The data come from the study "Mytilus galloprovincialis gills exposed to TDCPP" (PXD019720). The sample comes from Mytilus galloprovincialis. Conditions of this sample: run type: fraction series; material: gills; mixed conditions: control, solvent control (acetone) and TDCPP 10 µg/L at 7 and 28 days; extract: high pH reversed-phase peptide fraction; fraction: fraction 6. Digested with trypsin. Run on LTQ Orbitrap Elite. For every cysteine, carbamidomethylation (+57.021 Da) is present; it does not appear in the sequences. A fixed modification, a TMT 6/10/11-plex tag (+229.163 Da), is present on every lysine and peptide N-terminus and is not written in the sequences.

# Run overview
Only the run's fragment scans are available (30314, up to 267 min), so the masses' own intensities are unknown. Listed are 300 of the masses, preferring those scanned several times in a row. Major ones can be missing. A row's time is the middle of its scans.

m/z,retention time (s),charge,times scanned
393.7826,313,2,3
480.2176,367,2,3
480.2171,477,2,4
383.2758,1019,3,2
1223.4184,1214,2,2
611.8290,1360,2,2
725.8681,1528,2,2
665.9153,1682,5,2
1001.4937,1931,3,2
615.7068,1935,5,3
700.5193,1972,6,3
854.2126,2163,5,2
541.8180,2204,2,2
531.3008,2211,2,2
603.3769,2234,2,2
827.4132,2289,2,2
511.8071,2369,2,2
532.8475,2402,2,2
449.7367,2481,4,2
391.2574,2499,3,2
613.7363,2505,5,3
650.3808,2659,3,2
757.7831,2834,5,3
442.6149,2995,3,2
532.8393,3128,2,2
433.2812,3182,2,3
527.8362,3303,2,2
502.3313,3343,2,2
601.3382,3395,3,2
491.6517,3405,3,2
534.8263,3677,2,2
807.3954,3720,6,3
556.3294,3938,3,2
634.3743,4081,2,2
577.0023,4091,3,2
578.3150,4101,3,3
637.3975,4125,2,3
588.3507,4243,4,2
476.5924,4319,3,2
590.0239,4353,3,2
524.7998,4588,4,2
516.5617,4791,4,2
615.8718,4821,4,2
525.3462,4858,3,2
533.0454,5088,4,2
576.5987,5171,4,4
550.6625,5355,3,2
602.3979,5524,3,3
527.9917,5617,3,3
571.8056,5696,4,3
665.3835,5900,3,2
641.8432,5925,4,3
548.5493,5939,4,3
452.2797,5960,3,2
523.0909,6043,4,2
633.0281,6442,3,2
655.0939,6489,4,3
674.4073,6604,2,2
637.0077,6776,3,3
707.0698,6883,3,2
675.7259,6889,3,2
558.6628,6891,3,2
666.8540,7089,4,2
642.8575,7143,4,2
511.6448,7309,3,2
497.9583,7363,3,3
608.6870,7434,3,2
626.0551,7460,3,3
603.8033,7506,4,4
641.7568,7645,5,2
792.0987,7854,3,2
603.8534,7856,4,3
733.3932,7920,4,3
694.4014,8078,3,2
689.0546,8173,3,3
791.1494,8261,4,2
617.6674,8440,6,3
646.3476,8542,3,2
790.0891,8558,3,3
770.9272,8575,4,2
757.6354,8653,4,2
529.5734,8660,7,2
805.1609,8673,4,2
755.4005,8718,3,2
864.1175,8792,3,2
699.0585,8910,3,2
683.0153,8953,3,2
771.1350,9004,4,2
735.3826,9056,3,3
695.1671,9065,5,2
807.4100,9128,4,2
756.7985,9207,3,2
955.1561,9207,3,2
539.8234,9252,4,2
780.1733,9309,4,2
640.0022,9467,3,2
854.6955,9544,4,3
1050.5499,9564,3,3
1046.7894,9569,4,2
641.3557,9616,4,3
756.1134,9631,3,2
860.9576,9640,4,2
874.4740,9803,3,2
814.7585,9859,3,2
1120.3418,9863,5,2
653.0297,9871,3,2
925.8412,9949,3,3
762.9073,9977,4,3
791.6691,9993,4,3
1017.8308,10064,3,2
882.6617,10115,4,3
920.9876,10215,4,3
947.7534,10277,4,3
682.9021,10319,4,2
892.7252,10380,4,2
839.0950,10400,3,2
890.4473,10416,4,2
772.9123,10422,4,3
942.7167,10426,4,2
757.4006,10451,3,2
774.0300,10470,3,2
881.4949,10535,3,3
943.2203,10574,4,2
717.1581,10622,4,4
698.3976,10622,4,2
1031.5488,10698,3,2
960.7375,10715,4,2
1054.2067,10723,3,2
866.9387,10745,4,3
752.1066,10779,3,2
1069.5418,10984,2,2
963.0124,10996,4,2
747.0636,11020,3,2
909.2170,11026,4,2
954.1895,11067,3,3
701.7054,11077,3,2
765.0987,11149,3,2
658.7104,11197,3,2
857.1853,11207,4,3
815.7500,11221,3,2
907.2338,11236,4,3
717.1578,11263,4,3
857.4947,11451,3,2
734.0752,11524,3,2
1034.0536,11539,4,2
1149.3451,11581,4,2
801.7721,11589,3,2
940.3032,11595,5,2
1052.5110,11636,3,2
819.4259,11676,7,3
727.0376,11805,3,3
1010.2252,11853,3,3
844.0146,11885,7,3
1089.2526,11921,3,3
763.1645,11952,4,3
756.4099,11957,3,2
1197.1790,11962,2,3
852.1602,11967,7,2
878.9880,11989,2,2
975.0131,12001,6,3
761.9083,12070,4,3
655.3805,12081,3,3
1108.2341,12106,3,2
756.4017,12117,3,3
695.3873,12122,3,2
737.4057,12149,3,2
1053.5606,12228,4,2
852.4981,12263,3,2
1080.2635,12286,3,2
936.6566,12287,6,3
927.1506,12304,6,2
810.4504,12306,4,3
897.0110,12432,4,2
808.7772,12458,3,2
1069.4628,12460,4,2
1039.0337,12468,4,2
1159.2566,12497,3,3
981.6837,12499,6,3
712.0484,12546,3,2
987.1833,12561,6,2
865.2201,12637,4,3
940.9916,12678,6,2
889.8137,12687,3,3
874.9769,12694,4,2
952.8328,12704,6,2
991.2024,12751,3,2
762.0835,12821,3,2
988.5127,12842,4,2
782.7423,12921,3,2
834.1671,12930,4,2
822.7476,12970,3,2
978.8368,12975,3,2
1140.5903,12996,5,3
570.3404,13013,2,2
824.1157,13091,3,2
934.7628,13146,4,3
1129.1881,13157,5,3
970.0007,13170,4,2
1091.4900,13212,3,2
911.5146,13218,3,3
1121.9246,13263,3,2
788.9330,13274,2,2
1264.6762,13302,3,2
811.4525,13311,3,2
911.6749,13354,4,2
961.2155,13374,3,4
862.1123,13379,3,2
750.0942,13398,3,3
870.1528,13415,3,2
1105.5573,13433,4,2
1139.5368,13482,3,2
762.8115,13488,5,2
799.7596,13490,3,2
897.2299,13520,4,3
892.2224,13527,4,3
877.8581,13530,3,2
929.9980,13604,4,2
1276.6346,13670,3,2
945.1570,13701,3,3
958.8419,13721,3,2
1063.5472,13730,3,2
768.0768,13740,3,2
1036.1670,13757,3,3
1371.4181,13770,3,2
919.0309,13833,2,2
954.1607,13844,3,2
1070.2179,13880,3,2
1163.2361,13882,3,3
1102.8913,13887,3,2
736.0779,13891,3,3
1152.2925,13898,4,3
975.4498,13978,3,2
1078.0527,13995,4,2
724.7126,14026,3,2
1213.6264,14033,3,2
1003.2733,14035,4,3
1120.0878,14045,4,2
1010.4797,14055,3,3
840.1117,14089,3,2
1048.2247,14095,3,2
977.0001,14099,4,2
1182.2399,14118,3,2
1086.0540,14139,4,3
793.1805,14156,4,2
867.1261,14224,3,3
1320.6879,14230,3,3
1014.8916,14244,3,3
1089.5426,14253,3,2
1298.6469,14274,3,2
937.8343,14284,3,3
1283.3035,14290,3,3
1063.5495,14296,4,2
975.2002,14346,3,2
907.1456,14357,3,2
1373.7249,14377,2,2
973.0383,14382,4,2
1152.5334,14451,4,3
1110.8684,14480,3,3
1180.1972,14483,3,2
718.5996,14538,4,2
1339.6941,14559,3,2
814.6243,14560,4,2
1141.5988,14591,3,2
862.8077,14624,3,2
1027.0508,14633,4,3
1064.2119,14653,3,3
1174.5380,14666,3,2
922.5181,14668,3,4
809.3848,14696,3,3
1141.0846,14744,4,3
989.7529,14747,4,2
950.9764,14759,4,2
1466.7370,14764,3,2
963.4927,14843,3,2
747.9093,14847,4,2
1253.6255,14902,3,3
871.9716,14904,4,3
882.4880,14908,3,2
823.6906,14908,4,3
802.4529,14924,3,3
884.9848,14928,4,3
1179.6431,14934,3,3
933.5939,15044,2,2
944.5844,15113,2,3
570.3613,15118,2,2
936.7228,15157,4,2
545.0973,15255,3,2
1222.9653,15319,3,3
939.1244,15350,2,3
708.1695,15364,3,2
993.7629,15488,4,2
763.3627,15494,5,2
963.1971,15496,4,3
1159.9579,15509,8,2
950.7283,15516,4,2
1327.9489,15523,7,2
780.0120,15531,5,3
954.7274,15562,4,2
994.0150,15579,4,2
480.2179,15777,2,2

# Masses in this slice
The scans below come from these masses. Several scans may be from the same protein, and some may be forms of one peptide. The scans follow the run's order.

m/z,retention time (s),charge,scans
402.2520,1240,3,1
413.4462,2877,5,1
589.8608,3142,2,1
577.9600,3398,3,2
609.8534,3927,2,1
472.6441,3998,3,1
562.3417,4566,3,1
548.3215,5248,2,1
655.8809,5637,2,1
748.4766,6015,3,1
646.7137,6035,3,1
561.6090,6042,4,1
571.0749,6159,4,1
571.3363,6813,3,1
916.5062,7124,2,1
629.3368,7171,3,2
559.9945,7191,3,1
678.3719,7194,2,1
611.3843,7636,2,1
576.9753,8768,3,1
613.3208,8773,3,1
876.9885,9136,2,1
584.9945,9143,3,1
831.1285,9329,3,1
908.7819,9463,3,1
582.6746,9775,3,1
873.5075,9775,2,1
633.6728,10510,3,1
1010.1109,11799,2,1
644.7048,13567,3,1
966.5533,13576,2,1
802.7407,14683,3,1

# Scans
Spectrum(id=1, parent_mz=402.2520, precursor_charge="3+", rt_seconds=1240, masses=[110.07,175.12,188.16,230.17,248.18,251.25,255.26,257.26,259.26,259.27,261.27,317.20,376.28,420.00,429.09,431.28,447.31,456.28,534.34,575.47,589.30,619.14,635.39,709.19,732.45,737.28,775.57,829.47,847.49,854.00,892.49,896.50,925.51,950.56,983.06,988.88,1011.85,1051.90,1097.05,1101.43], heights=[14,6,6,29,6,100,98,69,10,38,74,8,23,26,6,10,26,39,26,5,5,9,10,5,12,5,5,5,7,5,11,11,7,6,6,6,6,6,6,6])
Fragment matches: {"y1 +K": 376.28, "y2 +A": 447.31, "y3 +S": 534.34, "y5 +TP": 732.45, "b1 +S": 317.20, "b6": 829.47, "b2-NH3": 456.28, "whole tag": 230.17}
Proposed peptides:
1. SRTPSAK | very likely, 85%
2. something unlisted | long shot, 15%
Source protein: Sperm flagellar protein 2 (MGAL_10B022787, A0A8B6BJV7)

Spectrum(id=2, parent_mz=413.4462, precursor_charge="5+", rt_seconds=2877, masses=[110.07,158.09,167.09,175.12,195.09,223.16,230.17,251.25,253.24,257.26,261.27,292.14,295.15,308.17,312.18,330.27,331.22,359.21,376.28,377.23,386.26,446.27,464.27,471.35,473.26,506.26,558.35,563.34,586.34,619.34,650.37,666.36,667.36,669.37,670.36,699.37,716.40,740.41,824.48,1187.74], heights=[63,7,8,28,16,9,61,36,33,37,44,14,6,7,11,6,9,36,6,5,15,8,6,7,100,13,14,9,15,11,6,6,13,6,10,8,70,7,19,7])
Fragment matches: {"y1 +R": 175.12, "y2 +H": 312.18, "y4 +GH": 506.26, "y5 +L": 619.34, "y6 +P": 716.40, "b1 +E": 359.21, "b2 +N": 473.26, "b3 +I": 586.34, "b5 +PG": 740.41, "y1-NH3": 158.09, "y2-NH3": 295.15, "y6-NH3": 699.37, "a1": 331.22, "a3": 558.35, "int(GH-CO)": 167.09, "int(GH)": 195.09, "int(PGH)": 292.14, "int(GHL)": 308.17, "int(LK)": 471.35, "imm. H": 110.07, "whole tag": 230.17}
Proposed peptides:
1. ENIPGHLKPLGHHR | near certain, 99%
Source protein: Lysine-specific demethylase 8 (MGAL_10B018325, A0A8B6EKY0)

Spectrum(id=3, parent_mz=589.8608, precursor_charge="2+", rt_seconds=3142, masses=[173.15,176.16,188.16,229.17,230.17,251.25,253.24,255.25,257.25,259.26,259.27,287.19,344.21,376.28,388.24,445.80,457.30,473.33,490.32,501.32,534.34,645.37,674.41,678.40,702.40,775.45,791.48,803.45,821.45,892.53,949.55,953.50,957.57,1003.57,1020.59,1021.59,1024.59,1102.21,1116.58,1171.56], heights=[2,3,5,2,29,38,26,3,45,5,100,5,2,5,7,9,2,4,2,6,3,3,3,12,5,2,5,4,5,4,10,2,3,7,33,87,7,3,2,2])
Fragment matches: {"y1 +K": 376.28, "y3 +GT": 534.34, "y5 +SG": 678.40, "y6 +L": 791.48, "y7 +T": 892.53, "b1 +G": 287.19, "b2 +T": 388.24, "b3 +L": 501.32, "b5 +SG": 645.37, "b6 +G": 702.40, "b7 +T": 803.45, "a3": 473.33, "a6": 674.41, "a7": 775.45, "whole tag": 230.17}
Proposed peptides:
1. GTLSGGTK | very likely, 90%
Source protein: Fragile site-associated protein C-terminal domain-containing protein (MGAL_10B039745, A0A8B6GRD6)

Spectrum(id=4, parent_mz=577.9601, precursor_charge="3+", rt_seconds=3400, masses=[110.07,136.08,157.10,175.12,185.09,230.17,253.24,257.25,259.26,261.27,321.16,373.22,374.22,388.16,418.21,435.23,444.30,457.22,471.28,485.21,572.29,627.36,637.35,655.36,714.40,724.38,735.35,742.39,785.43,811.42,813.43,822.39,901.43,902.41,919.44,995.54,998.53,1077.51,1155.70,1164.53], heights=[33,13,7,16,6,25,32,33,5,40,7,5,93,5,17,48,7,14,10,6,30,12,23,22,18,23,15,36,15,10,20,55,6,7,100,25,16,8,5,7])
Fragment matches: {"y1 +R": 175.12, "y3 +PY": 435.23, "y4 +H": 572.29, "y5 +Y": 735.35, "y6 +S": 822.39, "y7 +P": 919.44, "y9 +SA": 1077.51, "y10 +S": 1164.53, "b2 +SG": 374.22, "b3 +P": 471.28, "b5 +PS": 655.36, "b6 +S": 742.39, "b7 +A": 813.43, "y2-NH3": 321.16, "y3-NH3": 418.21, "y7-H2O": 901.43, "y7-NH3": 902.41, "b5-H2O": 637.35, "b6-H2O": 724.38, "a5": 627.36, "a6": 714.40, "a7": 785.43, "int(PS-CO)": 157.10, "int(PS)": 185.09, "int(SYH)": 388.16, "int(PSYH)": 485.21, "imm. H": 110.07, "imm. Y": 136.08, "whole tag": 230.17}
Proposed peptides:
1. SGPPSSAPSYHPYR | near certain, 99%
Source protein: RNA-binding protein Musashi (MGAL_10B043474, A0A8B6D2S3)

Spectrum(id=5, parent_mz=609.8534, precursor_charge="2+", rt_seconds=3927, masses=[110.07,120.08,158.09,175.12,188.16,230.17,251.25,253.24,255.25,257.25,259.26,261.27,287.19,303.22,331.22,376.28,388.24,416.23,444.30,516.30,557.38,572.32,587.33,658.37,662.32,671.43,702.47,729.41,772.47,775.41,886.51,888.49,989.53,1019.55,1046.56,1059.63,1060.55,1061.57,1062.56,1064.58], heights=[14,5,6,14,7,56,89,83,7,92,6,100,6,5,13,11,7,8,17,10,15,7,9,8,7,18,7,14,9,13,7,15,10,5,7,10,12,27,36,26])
Fragment matches: {"y1 +R": 175.12, "y6": 662.32, "y7 +L": 775.41, "y8 +I": 888.49, "b1 +T": 331.22, "b2 +I": 444.30, "b3 +L": 557.38, "b4 +N": 671.43, "b5 +T": 772.47, "b6 +N": 886.51, "y1-NH3": 158.09, "a1": 303.22, "whole tag": 230.17}
Proposed peptides:
1. TILNTNASR | near certain, 99%
Source protein: Myosin XVIII (MGAL_10B019248, A0A8B6FHP7)

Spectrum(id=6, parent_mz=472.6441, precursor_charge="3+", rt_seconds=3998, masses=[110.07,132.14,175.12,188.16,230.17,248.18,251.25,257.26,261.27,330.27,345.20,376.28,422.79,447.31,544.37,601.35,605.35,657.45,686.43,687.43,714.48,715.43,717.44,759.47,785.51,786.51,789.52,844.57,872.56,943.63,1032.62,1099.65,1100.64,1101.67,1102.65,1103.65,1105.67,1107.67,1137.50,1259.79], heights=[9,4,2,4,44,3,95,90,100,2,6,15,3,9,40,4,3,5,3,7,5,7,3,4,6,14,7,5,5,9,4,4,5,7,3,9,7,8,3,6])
Fragment matches: {"y1 +K": 376.28, "y2 +A": 447.31, "y3 +P": 544.37, "y4 +I": 657.45, "y5 +G": 714.48, "b1 +D": 345.20, "b3 +KG": 759.47, "b4 +I": 872.56, "a4": 844.57, "whole tag": 230.17}
Proposed peptides:
1. DKGIPAK | near certain, 99%
Source protein: Protocadherin Fat 4 (MGAL_10B040811, A0A8B6CNR6)

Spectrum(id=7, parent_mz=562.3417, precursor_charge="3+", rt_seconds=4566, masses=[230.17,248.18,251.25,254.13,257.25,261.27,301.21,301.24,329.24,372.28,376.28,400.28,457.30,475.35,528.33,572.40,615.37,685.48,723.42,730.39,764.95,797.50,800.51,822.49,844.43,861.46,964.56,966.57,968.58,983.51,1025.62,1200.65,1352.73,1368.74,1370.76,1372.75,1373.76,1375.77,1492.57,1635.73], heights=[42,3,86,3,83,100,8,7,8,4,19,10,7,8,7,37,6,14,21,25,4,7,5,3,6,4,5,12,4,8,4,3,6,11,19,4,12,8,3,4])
Fragment matches: {"y1 +K": 376.28, "y2 +V": 475.35, "y3 +P": 572.40, "y4 +L": 685.48, "b1 +V": 329.24, "b2 +Q": 457.30, "b3 +A": 528.33, "b4 +S": 615.37, "b5 +D": 730.39, "b6 +N": 844.43, "b7-NH3": 983.51, "a1": 301.24, "whole tag": 230.17}
Proposed peptides:
1. VQASDNRLPVK | near certain, 99%
Source protein: Protocadherin Fat 4 (MGAL_10B040811, A0A8B6CNR6)

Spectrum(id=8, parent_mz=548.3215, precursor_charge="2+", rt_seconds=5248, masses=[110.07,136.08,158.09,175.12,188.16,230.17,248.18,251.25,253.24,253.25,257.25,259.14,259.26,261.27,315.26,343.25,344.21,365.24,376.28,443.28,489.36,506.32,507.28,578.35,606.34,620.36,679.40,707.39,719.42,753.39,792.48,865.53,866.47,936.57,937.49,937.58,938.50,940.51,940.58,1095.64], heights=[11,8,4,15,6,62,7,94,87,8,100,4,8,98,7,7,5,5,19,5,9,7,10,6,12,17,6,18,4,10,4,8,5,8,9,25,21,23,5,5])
Fragment matches: {"y1 +R": 175.12, "y6": 753.39, "b1 +L": 343.25, "b2 +Y": 506.32, "b3 +N": 620.36, "b4 +S": 707.39, "y1-NH3": 158.09, "y2-NH3": 259.14, "a1": 315.26, "a4": 679.40, "p": 1095.64, "imm. Y": 136.08, "whole tag": 230.17}
Proposed peptides:
1. LYNSLTR | very likely, 90%
Source protein: Uncharacterized protein (MGAL_10B049448, A0A8B6FCC8)

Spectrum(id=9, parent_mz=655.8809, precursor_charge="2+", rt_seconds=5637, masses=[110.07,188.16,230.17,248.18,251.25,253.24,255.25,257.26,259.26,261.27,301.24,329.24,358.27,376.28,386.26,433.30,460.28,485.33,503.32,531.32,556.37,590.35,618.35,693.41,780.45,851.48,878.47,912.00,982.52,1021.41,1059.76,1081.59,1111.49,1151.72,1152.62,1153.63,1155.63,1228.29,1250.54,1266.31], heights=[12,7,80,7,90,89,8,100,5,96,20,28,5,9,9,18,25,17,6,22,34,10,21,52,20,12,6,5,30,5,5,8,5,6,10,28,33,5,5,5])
Fragment matches: {"y1 +K": 376.28, "y2 +G": 433.30, "y4 +PY": 693.41, "y5 +S": 780.45, "y6 +A": 851.48, "y7 +M": 982.52, "b1 +V": 329.24, "b2 +M": 460.28, "b3 +A": 531.32, "b4 +S": 618.35, "b6 +PY": 878.47, "y1-H2O": 358.27, "a1": 301.24, "a3": 503.32, "a4": 590.35, "whole tag": 230.17}
Proposed peptides:
1. VMASPYGK | near certain, 99%
Source protein: asparagine--tRNA ligase (MGAL_10B090850, A0A8B6FKR8)

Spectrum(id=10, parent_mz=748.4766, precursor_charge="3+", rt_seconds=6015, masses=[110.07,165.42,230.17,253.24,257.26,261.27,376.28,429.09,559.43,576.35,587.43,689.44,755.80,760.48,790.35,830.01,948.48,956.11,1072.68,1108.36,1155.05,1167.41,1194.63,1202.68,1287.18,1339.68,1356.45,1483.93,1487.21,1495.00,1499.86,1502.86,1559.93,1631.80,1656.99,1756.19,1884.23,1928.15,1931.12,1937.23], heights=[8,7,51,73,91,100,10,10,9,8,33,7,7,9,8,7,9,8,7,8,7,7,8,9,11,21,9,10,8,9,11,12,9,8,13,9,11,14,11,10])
Fragment matches: {"y1 +K": 376.28, "y3 +AE": 576.35, "y4 +L": 689.44, "y5 +A": 760.48, "y9": 1202.68, "y10 +K": 1559.93, "y11 +P": 1656.99, "b1 +K": 587.43, "b7": 1483.93, "a1": 559.43, "whole tag": 230.17}
Proposed peptides:
1. KPKEEAIALAEK | near certain, 99%
Source protein: Elongation factor 2 (MGAL_10B026869, A0A8B6EYD8)

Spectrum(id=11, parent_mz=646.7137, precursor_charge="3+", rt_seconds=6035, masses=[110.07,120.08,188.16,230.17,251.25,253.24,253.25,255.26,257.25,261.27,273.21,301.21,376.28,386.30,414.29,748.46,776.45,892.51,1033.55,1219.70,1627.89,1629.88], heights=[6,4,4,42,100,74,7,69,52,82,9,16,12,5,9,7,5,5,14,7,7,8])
Fragment matches: {"y1 +K": 376.28, "y8": 1219.70, "b1 +A": 301.21, "b2 +L": 414.29, "b6": 776.45, "b9 +AAD": 1033.55, "a1": 273.21, "a2": 386.30, "a6": 748.46, "imm. F": 120.08, "whole tag": 230.17}
Proposed peptides:
1. ALTGFGAADGKDK | very likely, 90%
Source protein: Sperm flagellar protein 2 (MGAL_10B022787, A0A8B6BJV7)

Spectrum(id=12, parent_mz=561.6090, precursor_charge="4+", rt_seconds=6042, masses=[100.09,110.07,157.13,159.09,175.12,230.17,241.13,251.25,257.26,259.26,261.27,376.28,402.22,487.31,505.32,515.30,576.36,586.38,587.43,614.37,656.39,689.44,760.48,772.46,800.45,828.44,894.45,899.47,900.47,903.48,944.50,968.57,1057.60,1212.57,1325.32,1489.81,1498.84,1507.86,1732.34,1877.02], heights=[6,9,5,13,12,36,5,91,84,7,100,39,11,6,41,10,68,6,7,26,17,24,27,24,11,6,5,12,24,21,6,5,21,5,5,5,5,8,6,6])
The same neutral mass as scan 10, in a different charge state and at about the same time. Recurring here: that scan's b1, y1, y3, y4 and y5.
Fragment matches: {"y1 +K": 376.28, "y2 +E": 505.32, "y3 +A": 576.36, "y4 +L": 689.44, "y5 +A": 760.48, "b1 +K": 587.43, "y2-H2O": 487.31, "whole tag": 230.17}
Proposed peptides:
1. KPKEEAIALAEK | near certain, 99%
Source protein: Elongation factor 2 (MGAL_10B026869, A0A8B6EYD8)

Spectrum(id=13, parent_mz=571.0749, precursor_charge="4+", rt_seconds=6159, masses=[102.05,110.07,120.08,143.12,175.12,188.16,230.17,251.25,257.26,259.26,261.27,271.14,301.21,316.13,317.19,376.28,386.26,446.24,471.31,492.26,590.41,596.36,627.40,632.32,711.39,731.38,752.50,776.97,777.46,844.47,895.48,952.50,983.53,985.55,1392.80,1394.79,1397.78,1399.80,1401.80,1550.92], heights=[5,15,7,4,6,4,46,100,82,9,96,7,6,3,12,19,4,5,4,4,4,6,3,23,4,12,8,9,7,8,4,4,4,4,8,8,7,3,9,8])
Fragment matches: {"y1 +R": 175.12, "y3 +AA": 317.19, "y4 +E": 446.24, "y5 +W": 632.32, "y6 +V": 731.38, "y7 +L": 844.47, "b2 +GV": 386.26, "b5 +LRP": 752.50, "imm. E": 102.05, "imm. H": 110.07, "whole tag": 230.17}
Proposed peptides:
1. GVLRPPPPHEQLVWEAAR | very likely, 90%
Source protein: phospholipase A2 (MGAL_10B005860, A0A8B6CC87)

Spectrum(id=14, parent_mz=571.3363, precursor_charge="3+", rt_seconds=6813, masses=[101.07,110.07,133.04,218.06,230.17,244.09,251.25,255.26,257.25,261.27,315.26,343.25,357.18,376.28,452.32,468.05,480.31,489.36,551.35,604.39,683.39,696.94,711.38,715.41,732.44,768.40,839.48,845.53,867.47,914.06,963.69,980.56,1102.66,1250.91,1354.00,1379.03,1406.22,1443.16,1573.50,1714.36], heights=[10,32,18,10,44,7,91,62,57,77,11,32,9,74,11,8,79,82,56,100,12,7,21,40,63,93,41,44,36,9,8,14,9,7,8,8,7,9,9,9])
Fragment matches: {"y1 +K": 376.28, "y2 +L": 489.36, "y3 +D": 604.39, "y4 +Q": 732.44, "y5 +L": 845.53, "b1 +L": 343.25, "b2 +H": 480.31, "b3 +A": 551.35, "b4 +C": 711.38, "b5 +G": 768.40, "b6 +V": 867.47, "b7 +L": 980.56, "y4-NH3": 715.41, "a1": 315.26, "a2": 452.32, "a4": 683.39, "a6": 839.48, "int(CG)": 218.06, "int(QD)": 244.09, "int(LQD)": 357.18, "imm. Q": 101.07, "imm. H": 110.07, "imm. C(cam)": 133.04, "whole tag": 230.17}
Proposed peptides:
1. LHACGVLQDLK | near certain, 99%
Source protein: Sperm flagellar protein 2 (MGAL_10B022787, A0A8B6BJV7)

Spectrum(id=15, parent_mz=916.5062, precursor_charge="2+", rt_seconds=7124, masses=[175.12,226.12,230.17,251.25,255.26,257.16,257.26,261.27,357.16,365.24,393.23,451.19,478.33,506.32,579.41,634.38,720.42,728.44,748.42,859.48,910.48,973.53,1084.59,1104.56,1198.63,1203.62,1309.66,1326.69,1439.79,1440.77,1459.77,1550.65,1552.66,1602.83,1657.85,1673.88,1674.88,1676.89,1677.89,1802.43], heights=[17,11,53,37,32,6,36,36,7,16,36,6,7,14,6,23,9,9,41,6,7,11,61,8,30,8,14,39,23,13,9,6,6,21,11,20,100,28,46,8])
Fragment matches: {"y1 +R": 175.12, "y6": 728.44, "y7 +M": 859.48, "y9 +PQ": 1084.59, "y10 +N": 1198.63, "y11 +Q": 1326.69, "y12 +I": 1439.79, "b1 +Y": 393.23, "b2 +I": 506.32, "b3 +Q": 634.38, "b4 +N": 748.42, "b6 +PQ": 973.53, "b7 +M": 1104.56, "b8 +V": 1203.62, "b10 +QQ": 1459.77, "y2-NH3": 257.16, "y11-NH3": 1309.66, "a1": 365.24, "a2": 478.33, "a4": 720.42, "int(PQ)": 226.12, "int(PQM)": 357.16, "whole tag": 230.17}
Proposed peptides:
1. YIQNPQMVQQVVR | near certain, 99%
Source protein: Uncharacterized protein (MGAL_10B016697, A0A8B6FPE6)

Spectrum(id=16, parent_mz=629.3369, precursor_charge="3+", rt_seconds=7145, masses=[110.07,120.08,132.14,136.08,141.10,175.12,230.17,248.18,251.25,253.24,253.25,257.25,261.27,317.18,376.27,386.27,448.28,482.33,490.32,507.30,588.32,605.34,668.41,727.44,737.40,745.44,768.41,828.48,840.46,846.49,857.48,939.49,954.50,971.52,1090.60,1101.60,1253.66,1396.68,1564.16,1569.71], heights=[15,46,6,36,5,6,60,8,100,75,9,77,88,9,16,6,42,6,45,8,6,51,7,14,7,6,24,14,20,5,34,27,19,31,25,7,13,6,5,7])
Fragment matches: {"y1 +K": 376.27, "y2 +N": 490.32, "y3 +N(deam)": 605.34, "y4 +Y": 768.41, "b1 +R": 386.27, "b5": 857.48, "b6 +N": 971.52, "b9 +FYN(deam)": 1396.68, "y3-NH3": 588.32, "b2-NH3": 482.33, "b3-NH3": 668.41, "b5-NH3": 840.46, "b6-NH3": 954.50, "imm. F": 120.08, "imm. Y": 136.08, "whole tag": 230.17}
Proposed peptides:
1. RLWGDNFYN(deam)NK | near certain, 99%
Source protein: Elongation factor 2 (MGAL_10B026869, A0A8B6EYD8)

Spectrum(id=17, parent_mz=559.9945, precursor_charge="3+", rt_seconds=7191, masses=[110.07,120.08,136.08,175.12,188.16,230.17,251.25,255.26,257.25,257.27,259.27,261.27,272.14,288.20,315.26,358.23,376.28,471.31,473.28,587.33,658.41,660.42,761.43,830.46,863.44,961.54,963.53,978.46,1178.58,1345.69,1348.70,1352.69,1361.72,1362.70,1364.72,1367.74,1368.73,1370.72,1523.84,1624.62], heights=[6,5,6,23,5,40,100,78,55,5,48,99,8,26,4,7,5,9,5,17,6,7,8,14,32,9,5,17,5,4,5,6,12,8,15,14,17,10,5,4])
Fragment matches: {"y1 +R": 175.12, "y4 +ALN": 473.28, "y5 +N": 587.33, "y7 +FE": 863.44, "y8 +D": 978.46, "y2-NH3": 272.14, "a1": 315.26, "imm. F": 120.08, "whole tag": 230.17}
Proposed peptides:
1. LKDFENALNR | very likely, 90%
Source protein: Sperm flagellar protein 2 (MGAL_10B022787, A0A8B6BJV7)

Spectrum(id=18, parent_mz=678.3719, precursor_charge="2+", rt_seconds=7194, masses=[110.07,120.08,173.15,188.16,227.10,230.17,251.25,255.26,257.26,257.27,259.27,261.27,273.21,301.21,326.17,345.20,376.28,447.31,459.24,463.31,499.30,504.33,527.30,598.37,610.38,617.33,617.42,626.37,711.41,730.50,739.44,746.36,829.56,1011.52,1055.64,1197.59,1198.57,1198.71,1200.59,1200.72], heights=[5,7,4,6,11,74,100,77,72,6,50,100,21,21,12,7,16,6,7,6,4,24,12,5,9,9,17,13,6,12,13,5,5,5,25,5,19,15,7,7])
Fragment matches: {"y1 +K": 376.28, "y2 +S": 463.31, "y3 +F": 610.38, "b1 +D": 345.20, "b2 +N": 459.24, "a3": 617.33, "imm. F": 120.08, "whole tag": 230.17}
Proposed peptides:
1. DNWTFSK | very likely, 90%
Source protein: Uncharacterized protein (MGAL_10B016697, A0A8B6FPE6)
Likely co-fragmented peptide: APEVILGAK [z=2] - y2 447.31, y3 504.33, b3 527.30, y4 617.42, b4 626.37, y5 730.50

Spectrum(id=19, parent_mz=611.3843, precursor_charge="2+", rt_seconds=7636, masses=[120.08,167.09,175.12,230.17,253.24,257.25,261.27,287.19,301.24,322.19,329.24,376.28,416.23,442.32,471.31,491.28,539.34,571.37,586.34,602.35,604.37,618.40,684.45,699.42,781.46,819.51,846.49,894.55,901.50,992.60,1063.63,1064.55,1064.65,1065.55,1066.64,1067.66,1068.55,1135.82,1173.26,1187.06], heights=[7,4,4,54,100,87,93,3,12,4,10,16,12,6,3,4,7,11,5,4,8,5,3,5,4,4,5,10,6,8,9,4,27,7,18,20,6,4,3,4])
Fragment matches: none made
Proposed peptides: no peptide assigned

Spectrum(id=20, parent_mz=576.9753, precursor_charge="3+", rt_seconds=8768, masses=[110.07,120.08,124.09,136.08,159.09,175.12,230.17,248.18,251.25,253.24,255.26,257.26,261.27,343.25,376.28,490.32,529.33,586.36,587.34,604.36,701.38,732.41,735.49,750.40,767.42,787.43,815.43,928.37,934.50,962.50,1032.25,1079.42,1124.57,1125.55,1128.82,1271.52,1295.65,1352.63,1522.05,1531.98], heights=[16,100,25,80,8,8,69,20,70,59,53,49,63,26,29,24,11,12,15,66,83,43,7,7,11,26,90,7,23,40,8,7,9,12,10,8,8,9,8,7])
Fragment matches: {"y1 +K": 376.28, "y2 +N": 490.32, "y3 +N": 604.36, "y4 +Y": 767.42, "b1 +L": 343.25, "b2 +W": 529.33, "b3 +G": 586.36, "b4 +D": 701.38, "b5 +N": 815.43, "b6 +F": 962.50, "b7 +Y": 1125.55, "y3-NH3": 587.34, "y4-NH3": 750.40, "a5": 787.43, "a6": 934.50, "imm. F": 120.08, "imm. Y": 136.08, "imm. W": 159.09, "whole tag": 230.17}
Proposed peptides:
1. LWGDNFYNNK | near certain, 99%
Source protein: Elongation factor 2 (MGAL_10B026869, A0A8B6EYD8)

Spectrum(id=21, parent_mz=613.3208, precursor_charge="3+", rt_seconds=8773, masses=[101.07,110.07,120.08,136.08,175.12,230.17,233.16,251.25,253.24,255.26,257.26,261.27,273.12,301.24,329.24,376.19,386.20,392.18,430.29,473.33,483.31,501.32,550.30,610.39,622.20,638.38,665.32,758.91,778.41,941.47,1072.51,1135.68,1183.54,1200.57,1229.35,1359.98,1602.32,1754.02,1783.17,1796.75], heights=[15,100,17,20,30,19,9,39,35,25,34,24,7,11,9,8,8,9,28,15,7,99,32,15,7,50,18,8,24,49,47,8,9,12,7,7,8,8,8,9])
Fragment matches: {"y1 +R": 175.12, "y4 +FLD": 550.30, "y5 +D": 665.32, "y6 +L": 778.41, "y7 +Y": 941.47, "y8 +M": 1072.51, "y9 +Q": 1200.57, "b1 +V": 329.24, "b2 +T": 430.29, "b3 +A": 501.32, "b4 +H": 638.38, "y2-NH3": 273.12, "y3-NH3": 386.20, "y9-NH3": 1183.54, "b3-H2O": 483.31, "a1": 301.24, "a3": 473.33, "a4": 610.39, "int(LDF)": 376.19, "int(YLD)": 392.18, "imm. Q": 101.07, "imm. H": 110.07, "imm. F": 120.08, "imm. Y": 136.08, "whole tag": 230.17}
Proposed peptides:
1. VTAHQMYLDFLDR | near certain, 99%
Source protein: Uncharacterized protein (MGAL_10B036739, A0A8B6FFF1)

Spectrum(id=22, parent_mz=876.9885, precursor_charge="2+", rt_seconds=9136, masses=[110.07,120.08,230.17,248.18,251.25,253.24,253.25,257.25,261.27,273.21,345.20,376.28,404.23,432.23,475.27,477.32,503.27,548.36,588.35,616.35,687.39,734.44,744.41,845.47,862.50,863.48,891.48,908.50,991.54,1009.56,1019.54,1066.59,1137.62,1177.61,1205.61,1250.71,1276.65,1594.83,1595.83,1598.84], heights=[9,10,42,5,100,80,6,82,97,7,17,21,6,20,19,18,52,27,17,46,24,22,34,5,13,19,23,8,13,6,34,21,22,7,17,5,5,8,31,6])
Fragment matches: {"y1 +K": 376.28, "y2 +T": 477.32, "y3 +A": 548.36, "y4 +W": 734.44, "y5 +Q": 862.50, "y6 +F": 1009.56, "y7 +G": 1066.59, "y8 +A": 1137.62, "y9 +I": 1250.71, "b1 +D": 345.20, "b2 +S": 432.23, "b3 +A": 503.27, "b4 +I": 616.35, "b5 +A": 687.39, "b6 +G": 744.41, "b7 +F": 891.48, "b8 +Q": 1019.54, "b9 +W": 1205.61, "b10 +A": 1276.65, "y5-NH3": 845.47, "a2": 404.23, "a3": 475.27, "a4": 588.35, "a7": 863.48, "a8": 991.54, "imm. F": 120.08, "whole tag": 230.17}
Proposed peptides:
1. DSAIAGFQWATK | near certain, 99%
Source protein: Elongation factor 2 (MGAL_10B026869, A0A8B6EYD8)

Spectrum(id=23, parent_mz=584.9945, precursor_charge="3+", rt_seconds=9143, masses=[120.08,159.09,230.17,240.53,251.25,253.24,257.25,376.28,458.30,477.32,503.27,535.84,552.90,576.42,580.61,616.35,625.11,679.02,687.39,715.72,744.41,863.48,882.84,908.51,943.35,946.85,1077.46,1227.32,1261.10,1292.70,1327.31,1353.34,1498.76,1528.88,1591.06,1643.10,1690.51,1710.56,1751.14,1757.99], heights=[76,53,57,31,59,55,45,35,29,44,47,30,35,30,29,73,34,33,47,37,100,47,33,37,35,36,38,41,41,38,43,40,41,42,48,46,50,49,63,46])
Same neutral mass as scan 22, in a different charge state and at about the same time. Shared peaks include scan 22's b3, b4, b5, b6, y1 and y2.
Fragment matches: {"y1 +K": 376.28, "y2 +T": 477.32, "b3 +DSA": 503.27, "b4 +I": 616.35, "b5 +A": 687.39, "b6 +G": 744.41, "imm. F": 120.08, "imm. W": 159.09, "whole tag": 230.17}
Proposed peptides:
1. DSAIAGFQWATK | near certain, 99%
Source protein: Elongation factor 2 (MGAL_10B026869, A0A8B6EYD8)

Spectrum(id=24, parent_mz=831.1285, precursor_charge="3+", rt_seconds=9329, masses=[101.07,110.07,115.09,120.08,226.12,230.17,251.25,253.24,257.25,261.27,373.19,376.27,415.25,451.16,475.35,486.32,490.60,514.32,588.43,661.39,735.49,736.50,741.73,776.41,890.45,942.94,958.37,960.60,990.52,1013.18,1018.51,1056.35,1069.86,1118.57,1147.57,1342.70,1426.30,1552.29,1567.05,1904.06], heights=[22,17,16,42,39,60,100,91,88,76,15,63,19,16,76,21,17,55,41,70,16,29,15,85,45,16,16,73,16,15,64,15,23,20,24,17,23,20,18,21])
Fragment matches: {"y1 +K": 376.27, "y2 +V": 475.35, "y3 +I": 588.43, "y4 +F": 735.49, "y6 +PQ": 960.60, "b2 +GQ": 415.25, "b3 +V": 514.32, "b4 +F": 661.39, "b5 +D": 776.41, "b6 +N": 890.45, "b7 +Q": 1018.51, "a3": 486.32, "a7": 990.52, "int(PQ)": 226.12, "int(PQF)": 373.19, "imm. Q": 101.07, "imm. F": 120.08, "whole tag": 230.17}
Proposed peptides:
1. GQVFDNQQIGNTPQFIVK | near certain, 99%
Source protein: Elongation factor 2 (MGAL_10B026869, A0A8B6EYD8)

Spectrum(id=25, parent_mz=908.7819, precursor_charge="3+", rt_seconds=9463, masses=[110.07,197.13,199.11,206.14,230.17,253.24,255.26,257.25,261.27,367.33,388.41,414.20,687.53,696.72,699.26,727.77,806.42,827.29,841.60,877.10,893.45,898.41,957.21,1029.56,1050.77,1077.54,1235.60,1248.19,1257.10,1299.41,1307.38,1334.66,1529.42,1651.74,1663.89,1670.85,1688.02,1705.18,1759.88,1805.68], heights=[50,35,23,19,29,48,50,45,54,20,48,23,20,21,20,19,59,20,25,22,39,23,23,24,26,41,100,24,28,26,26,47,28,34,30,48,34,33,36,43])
Fragment matches: none made
Proposed peptides: not identified

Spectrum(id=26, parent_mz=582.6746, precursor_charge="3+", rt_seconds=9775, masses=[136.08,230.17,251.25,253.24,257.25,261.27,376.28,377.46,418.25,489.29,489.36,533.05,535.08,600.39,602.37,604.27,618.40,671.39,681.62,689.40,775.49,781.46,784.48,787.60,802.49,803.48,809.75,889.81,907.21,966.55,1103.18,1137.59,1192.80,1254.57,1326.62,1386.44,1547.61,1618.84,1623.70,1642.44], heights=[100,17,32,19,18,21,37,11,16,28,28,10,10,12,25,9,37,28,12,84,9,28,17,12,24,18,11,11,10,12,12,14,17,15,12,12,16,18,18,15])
Fragment matches: {"y1 +K": 376.28, "y2 +L": 489.36, "y3 +E": 618.40, "y4 +Y": 781.46, "b2 +ST": 418.25, "b3 +A": 489.29, "b4 +I": 602.37, "b5 +S": 689.40, "b6 +L": 802.49, "y3-H2O": 600.39, "b5-H2O": 671.39, "b6-H2O": 784.48, "imm. Y": 136.08, "whole tag": 230.17}
Proposed peptides:
1. STAISLYYELK | near certain, 99%
Source protein: Elongation factor 2 (MGAL_10B026869, A0A8B6EYD8)

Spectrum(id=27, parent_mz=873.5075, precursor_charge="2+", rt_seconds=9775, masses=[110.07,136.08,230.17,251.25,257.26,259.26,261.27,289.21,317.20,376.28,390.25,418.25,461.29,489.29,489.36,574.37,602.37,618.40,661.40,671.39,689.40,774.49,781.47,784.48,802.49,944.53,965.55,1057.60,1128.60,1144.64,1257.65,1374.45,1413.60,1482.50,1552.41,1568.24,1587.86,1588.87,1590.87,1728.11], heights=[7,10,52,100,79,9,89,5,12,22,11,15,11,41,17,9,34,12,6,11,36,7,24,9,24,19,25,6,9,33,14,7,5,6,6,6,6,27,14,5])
Same neutral mass as scan 26, at another charge and at about the same time. Shared peaks include that scan's b3, b4, b5, b6, y1, y2, y3 and y4.
Fragment matches: {"y1 +K": 376.28, "y2 +L": 489.36, "y3 +E": 618.40, "y4 +Y": 781.47, "y5 +Y": 944.53, "y6 +L": 1057.60, "y7 +S": 1144.64, "b1 +S": 317.20, "b2 +T": 418.25, "b3 +A": 489.29, "b4 +I": 602.37, "b5 +S": 689.40, "b6 +L": 802.49, "b7 +Y": 965.55, "b8 +Y": 1128.60, "b9 +E": 1257.65, "b5-H2O": 671.39, "b6-H2O": 784.48, "a1": 289.21, "a2": 390.25, "a3": 461.29, "a4": 574.37, "a5": 661.40, "a6": 774.49, "imm. Y": 136.08, "whole tag": 230.17}
Proposed peptides:
1. STAISLYYELK | near certain, 99%
Source protein: Elongation factor 2 (MGAL_10B026869, A0A8B6EYD8)

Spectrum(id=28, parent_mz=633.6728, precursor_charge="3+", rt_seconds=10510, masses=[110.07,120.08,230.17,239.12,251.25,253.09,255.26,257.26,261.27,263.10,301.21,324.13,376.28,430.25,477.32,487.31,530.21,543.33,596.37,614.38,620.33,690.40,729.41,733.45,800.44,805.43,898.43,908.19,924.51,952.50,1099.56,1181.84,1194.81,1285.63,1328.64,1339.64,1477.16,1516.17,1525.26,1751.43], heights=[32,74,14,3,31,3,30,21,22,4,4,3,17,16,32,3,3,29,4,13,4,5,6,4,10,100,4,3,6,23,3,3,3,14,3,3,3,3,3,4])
Fragment matches: {"y1 +K": 376.28, "y2 +T": 477.32, "y3 +H": 614.38, "y4 +D": 729.41, "y5 +A": 800.44, "b1 +A": 301.21, "b2 +E": 430.25, "b3 +L": 543.33, "b4 +F": 690.40, "b5 +D": 805.43, "b6 +F": 952.50, "b7 +F": 1099.56, "b9 +AD": 1285.63, "y3-H2O": 596.37, "a6": 924.51, "int(HT)": 239.12, "int(DH)": 253.09, "int(FD)": 263.10, "int(ADH)": 324.13, "imm. H": 110.07, "imm. F": 120.08, "whole tag": 230.17}
Proposed peptides:
1. AELFDFFADHTK | near certain, 99%
Source protein: Sperm flagellar protein 2 (MGAL_10B022787, A0A8B6BJV7)

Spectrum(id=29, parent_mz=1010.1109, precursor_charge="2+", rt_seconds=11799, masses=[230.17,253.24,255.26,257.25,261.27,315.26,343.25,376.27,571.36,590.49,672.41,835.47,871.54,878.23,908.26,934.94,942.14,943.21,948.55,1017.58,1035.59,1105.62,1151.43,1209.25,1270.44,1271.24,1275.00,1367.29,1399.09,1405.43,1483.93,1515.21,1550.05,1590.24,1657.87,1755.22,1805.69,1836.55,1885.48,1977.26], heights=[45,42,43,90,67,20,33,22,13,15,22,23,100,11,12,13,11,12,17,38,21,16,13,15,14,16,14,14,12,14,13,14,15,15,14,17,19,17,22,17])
Fragment matches: {"y1 +K": 376.27, "y6": 871.54, "b1 +I": 343.25, "b3 +VE": 571.36, "b4 +T": 672.41, "b5 +Y": 835.47, "b6 +I": 948.55, "b7 +S": 1035.59, "b7-H2O": 1017.58, "a1": 315.26, "whole tag": 230.17}
Proposed peptides:
1. IVETYISIPGLEVK | near certain, 99%
Source protein: CS domain-containing protein (MGAL_10B087262, A0A8B6DHH4)

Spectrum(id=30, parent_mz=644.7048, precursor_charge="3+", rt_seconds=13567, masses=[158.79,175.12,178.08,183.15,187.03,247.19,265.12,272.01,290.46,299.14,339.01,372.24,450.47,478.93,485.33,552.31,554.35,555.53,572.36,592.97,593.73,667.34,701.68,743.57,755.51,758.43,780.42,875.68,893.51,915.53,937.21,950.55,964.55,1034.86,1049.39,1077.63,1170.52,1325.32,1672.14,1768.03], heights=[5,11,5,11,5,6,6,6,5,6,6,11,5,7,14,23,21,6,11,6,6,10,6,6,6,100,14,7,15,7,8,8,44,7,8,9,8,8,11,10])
Fragment matches: {"y1 +R": 175.12, "y4 +YTL": 552.31, "y5 +D": 667.34, "y6 +L": 780.42, "y7 +L": 893.51, "y8 +A": 964.55, "y9 +L": 1077.63, "b2 +AA": 372.24, "b3 +L": 485.33, "b4 +S": 572.36, "b6 +AD": 758.43, "b4-H2O": 554.35, "b8-H2O": 950.55, "int(YT)": 265.12}
Proposed peptides:
1. AALSADPLALLDYTLR | near certain, 99%
Source protein: Protocadherin Fat 4 (MGAL_10B040811, A0A8B6CNR6)

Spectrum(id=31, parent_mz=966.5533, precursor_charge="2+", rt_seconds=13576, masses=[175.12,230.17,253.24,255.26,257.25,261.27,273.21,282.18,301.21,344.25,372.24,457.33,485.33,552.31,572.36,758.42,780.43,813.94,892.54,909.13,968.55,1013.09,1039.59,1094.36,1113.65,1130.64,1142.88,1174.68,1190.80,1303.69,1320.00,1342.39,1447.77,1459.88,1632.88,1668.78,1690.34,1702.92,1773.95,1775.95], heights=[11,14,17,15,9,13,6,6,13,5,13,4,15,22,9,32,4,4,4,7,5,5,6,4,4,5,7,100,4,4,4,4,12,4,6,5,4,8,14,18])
The same neutral mass as scan 30, in a different charge state and at about the same time. Shared peaks include scan 30's b2, b3, b4, b6, y1 and y4.
Fragment matches: {"y1 +R": 175.12, "y4 +YTL": 552.31, "y10": 1174.68, "y13 +SAD": 1447.77, "b1 +A": 301.21, "b2 +A": 372.24, "b3 +L": 485.33, "b4 +S": 572.36, "b6 +AD": 758.42, "b8 +PL": 968.55, "b9 +A": 1039.59, "a1": 273.21, "a2": 344.25, "a3": 457.33, "int(PLA)": 282.18, "whole tag": 230.17}
Proposed peptides:
1. AALSADPLALLDYTLR | near certain, 99%
Source protein: Protocadherin Fat 4 (MGAL_10B040811, A0A8B6CNR6)

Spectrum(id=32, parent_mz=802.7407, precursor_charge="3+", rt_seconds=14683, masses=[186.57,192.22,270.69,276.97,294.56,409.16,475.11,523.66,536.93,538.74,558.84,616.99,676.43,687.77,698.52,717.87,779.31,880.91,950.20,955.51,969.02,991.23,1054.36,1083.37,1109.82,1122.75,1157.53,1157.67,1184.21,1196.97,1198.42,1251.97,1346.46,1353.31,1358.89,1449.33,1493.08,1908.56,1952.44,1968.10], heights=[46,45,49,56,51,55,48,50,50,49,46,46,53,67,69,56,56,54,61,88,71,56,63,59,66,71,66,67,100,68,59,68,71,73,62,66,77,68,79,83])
Fragment matches: none made
Proposed peptides: unknown

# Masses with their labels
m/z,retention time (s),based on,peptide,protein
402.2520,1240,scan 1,SRTPSAK,Sperm flagellar protein 2 (A0A8B6BJV7)
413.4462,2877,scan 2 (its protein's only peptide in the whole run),ENIPGHLKPLGHHR,Lysine-specific demethylase 8 (A0A8B6EKY0) (rests on one peptide)
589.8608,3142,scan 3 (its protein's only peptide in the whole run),GTLSGGTK,Fragile site-associated protein C-terminal domain-containing protein (A0A8B6GRD6) (rests on one peptide)
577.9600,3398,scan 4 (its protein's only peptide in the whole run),SGPPSSAPSYHPYR,RNA-binding protein Musashi (A0A8B6D2S3) (rests on one peptide)
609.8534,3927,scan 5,TILNTNASR,Myosin XVIII (A0A8B6FHP7)
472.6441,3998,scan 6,DKGIPAK,Protocadherin Fat 4 (A0A8B6CNR6)
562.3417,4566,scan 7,VQASDNRLPVK,Protocadherin Fat 4 (A0A8B6CNR6)
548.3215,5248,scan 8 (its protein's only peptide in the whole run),LYNSLTR,Uncharacterized protein (A0A8B6FCC8) (rests on one peptide)
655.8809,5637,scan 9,VMASPYGK,asparagine--tRNA ligase (A0A8B6FKR8)
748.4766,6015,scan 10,KPKEEAIALAEK,Elongation factor 2 (A0A8B6EYD8)
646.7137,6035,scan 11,ALTGFGAADGKDK,Sperm flagellar protein 2 (A0A8B6BJV7)
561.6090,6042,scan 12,KPKEEAIALAEK,Elongation factor 2 (A0A8B6EYD8)
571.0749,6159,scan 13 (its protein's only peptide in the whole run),GVLRPPPPHEQLVWEAAR,phospholipase A2 (A0A8B6CC87) (rests on one peptide)
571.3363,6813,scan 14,LHACGVLQDLK,Sperm flagellar protein 2 (A0A8B6BJV7)
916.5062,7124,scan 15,YIQNPQMVQQVVR,Uncharacterized protein (A0A8B6FPE6)
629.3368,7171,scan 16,RLWGDNFYN(deam)NK,Elongation factor 2 (A0A8B6EYD8)
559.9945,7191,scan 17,LKDFENALNR,Sperm flagellar protein 2 (A0A8B6BJV7)
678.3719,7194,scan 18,DNWTFSK,Uncharacterized protein (A0A8B6FPE6)
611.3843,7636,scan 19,unassigned,-
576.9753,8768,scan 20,LWGDNFYNNK,Elongation factor 2 (A0A8B6EYD8)
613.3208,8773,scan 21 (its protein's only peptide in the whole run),VTAHQMYLDFLDR,Uncharacterized protein (A0A8B6FFF1) (rests on one peptide)
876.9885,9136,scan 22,DSAIAGFQWATK,Elongation factor 2 (A0A8B6EYD8)
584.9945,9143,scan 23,DSAIAGFQWATK,Elongation factor 2 (A0A8B6EYD8)
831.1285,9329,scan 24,GQVFDNQQIGNTPQFIVK,Elongation factor 2 (A0A8B6EYD8)
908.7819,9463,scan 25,unassigned,-
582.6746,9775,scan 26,STAISLYYELK,Elongation factor 2 (A0A8B6EYD8)
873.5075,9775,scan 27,STAISLYYELK,Elongation factor 2 (A0A8B6EYD8)
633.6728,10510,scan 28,AELFDFFADHTK,Sperm flagellar protein 2 (A0A8B6BJV7)
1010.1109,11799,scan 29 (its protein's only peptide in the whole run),IVETYISIPGLEVK,CS domain-containing protein (A0A8B6DHH4) (rests on one peptide)
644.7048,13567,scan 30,AALSADPLALLDYTLR,Protocadherin Fat 4 (A0A8B6CNR6)
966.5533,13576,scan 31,AALSADPLALLDYTLR,Protocadherin Fat 4 (A0A8B6CNR6)
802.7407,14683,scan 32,unassigned,-

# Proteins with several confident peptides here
- Scans 1, 11, 14, 17 and 28: 5 peptides of Sperm flagellar protein 2 (MGAL_10B022787, A0A8B6BJV7). These scans cover residues 380-389, 738-750, 1266-1272, 1471-1481 and 1700-1711 of its 1887 residues.
- Scans 6, 7, 30 and 31: 3 peptides of Protocadherin Fat 4 (MGAL_10B040811, A0A8B6CNR6). These scans cover residues 766-781, 2139-2149 and 2465-2471 of its 3440 residues.
- Scans 10, 12, 16, 20, 22, 23, 24, 26 and 27: 6 peptides of Elongation factor 2 (MGAL_10B026869, A0A8B6EYD8). These scans cover residues 72-82, 248-258, 291-302, 661-672 and 752-769 of its 842 residues.
- Scans 15 and 18: 2 peptides of Uncharacterized protein (MGAL_10B016697, A0A8B6FPE6). These scans cover residues 185-197 and 245-251 of its 351 residues.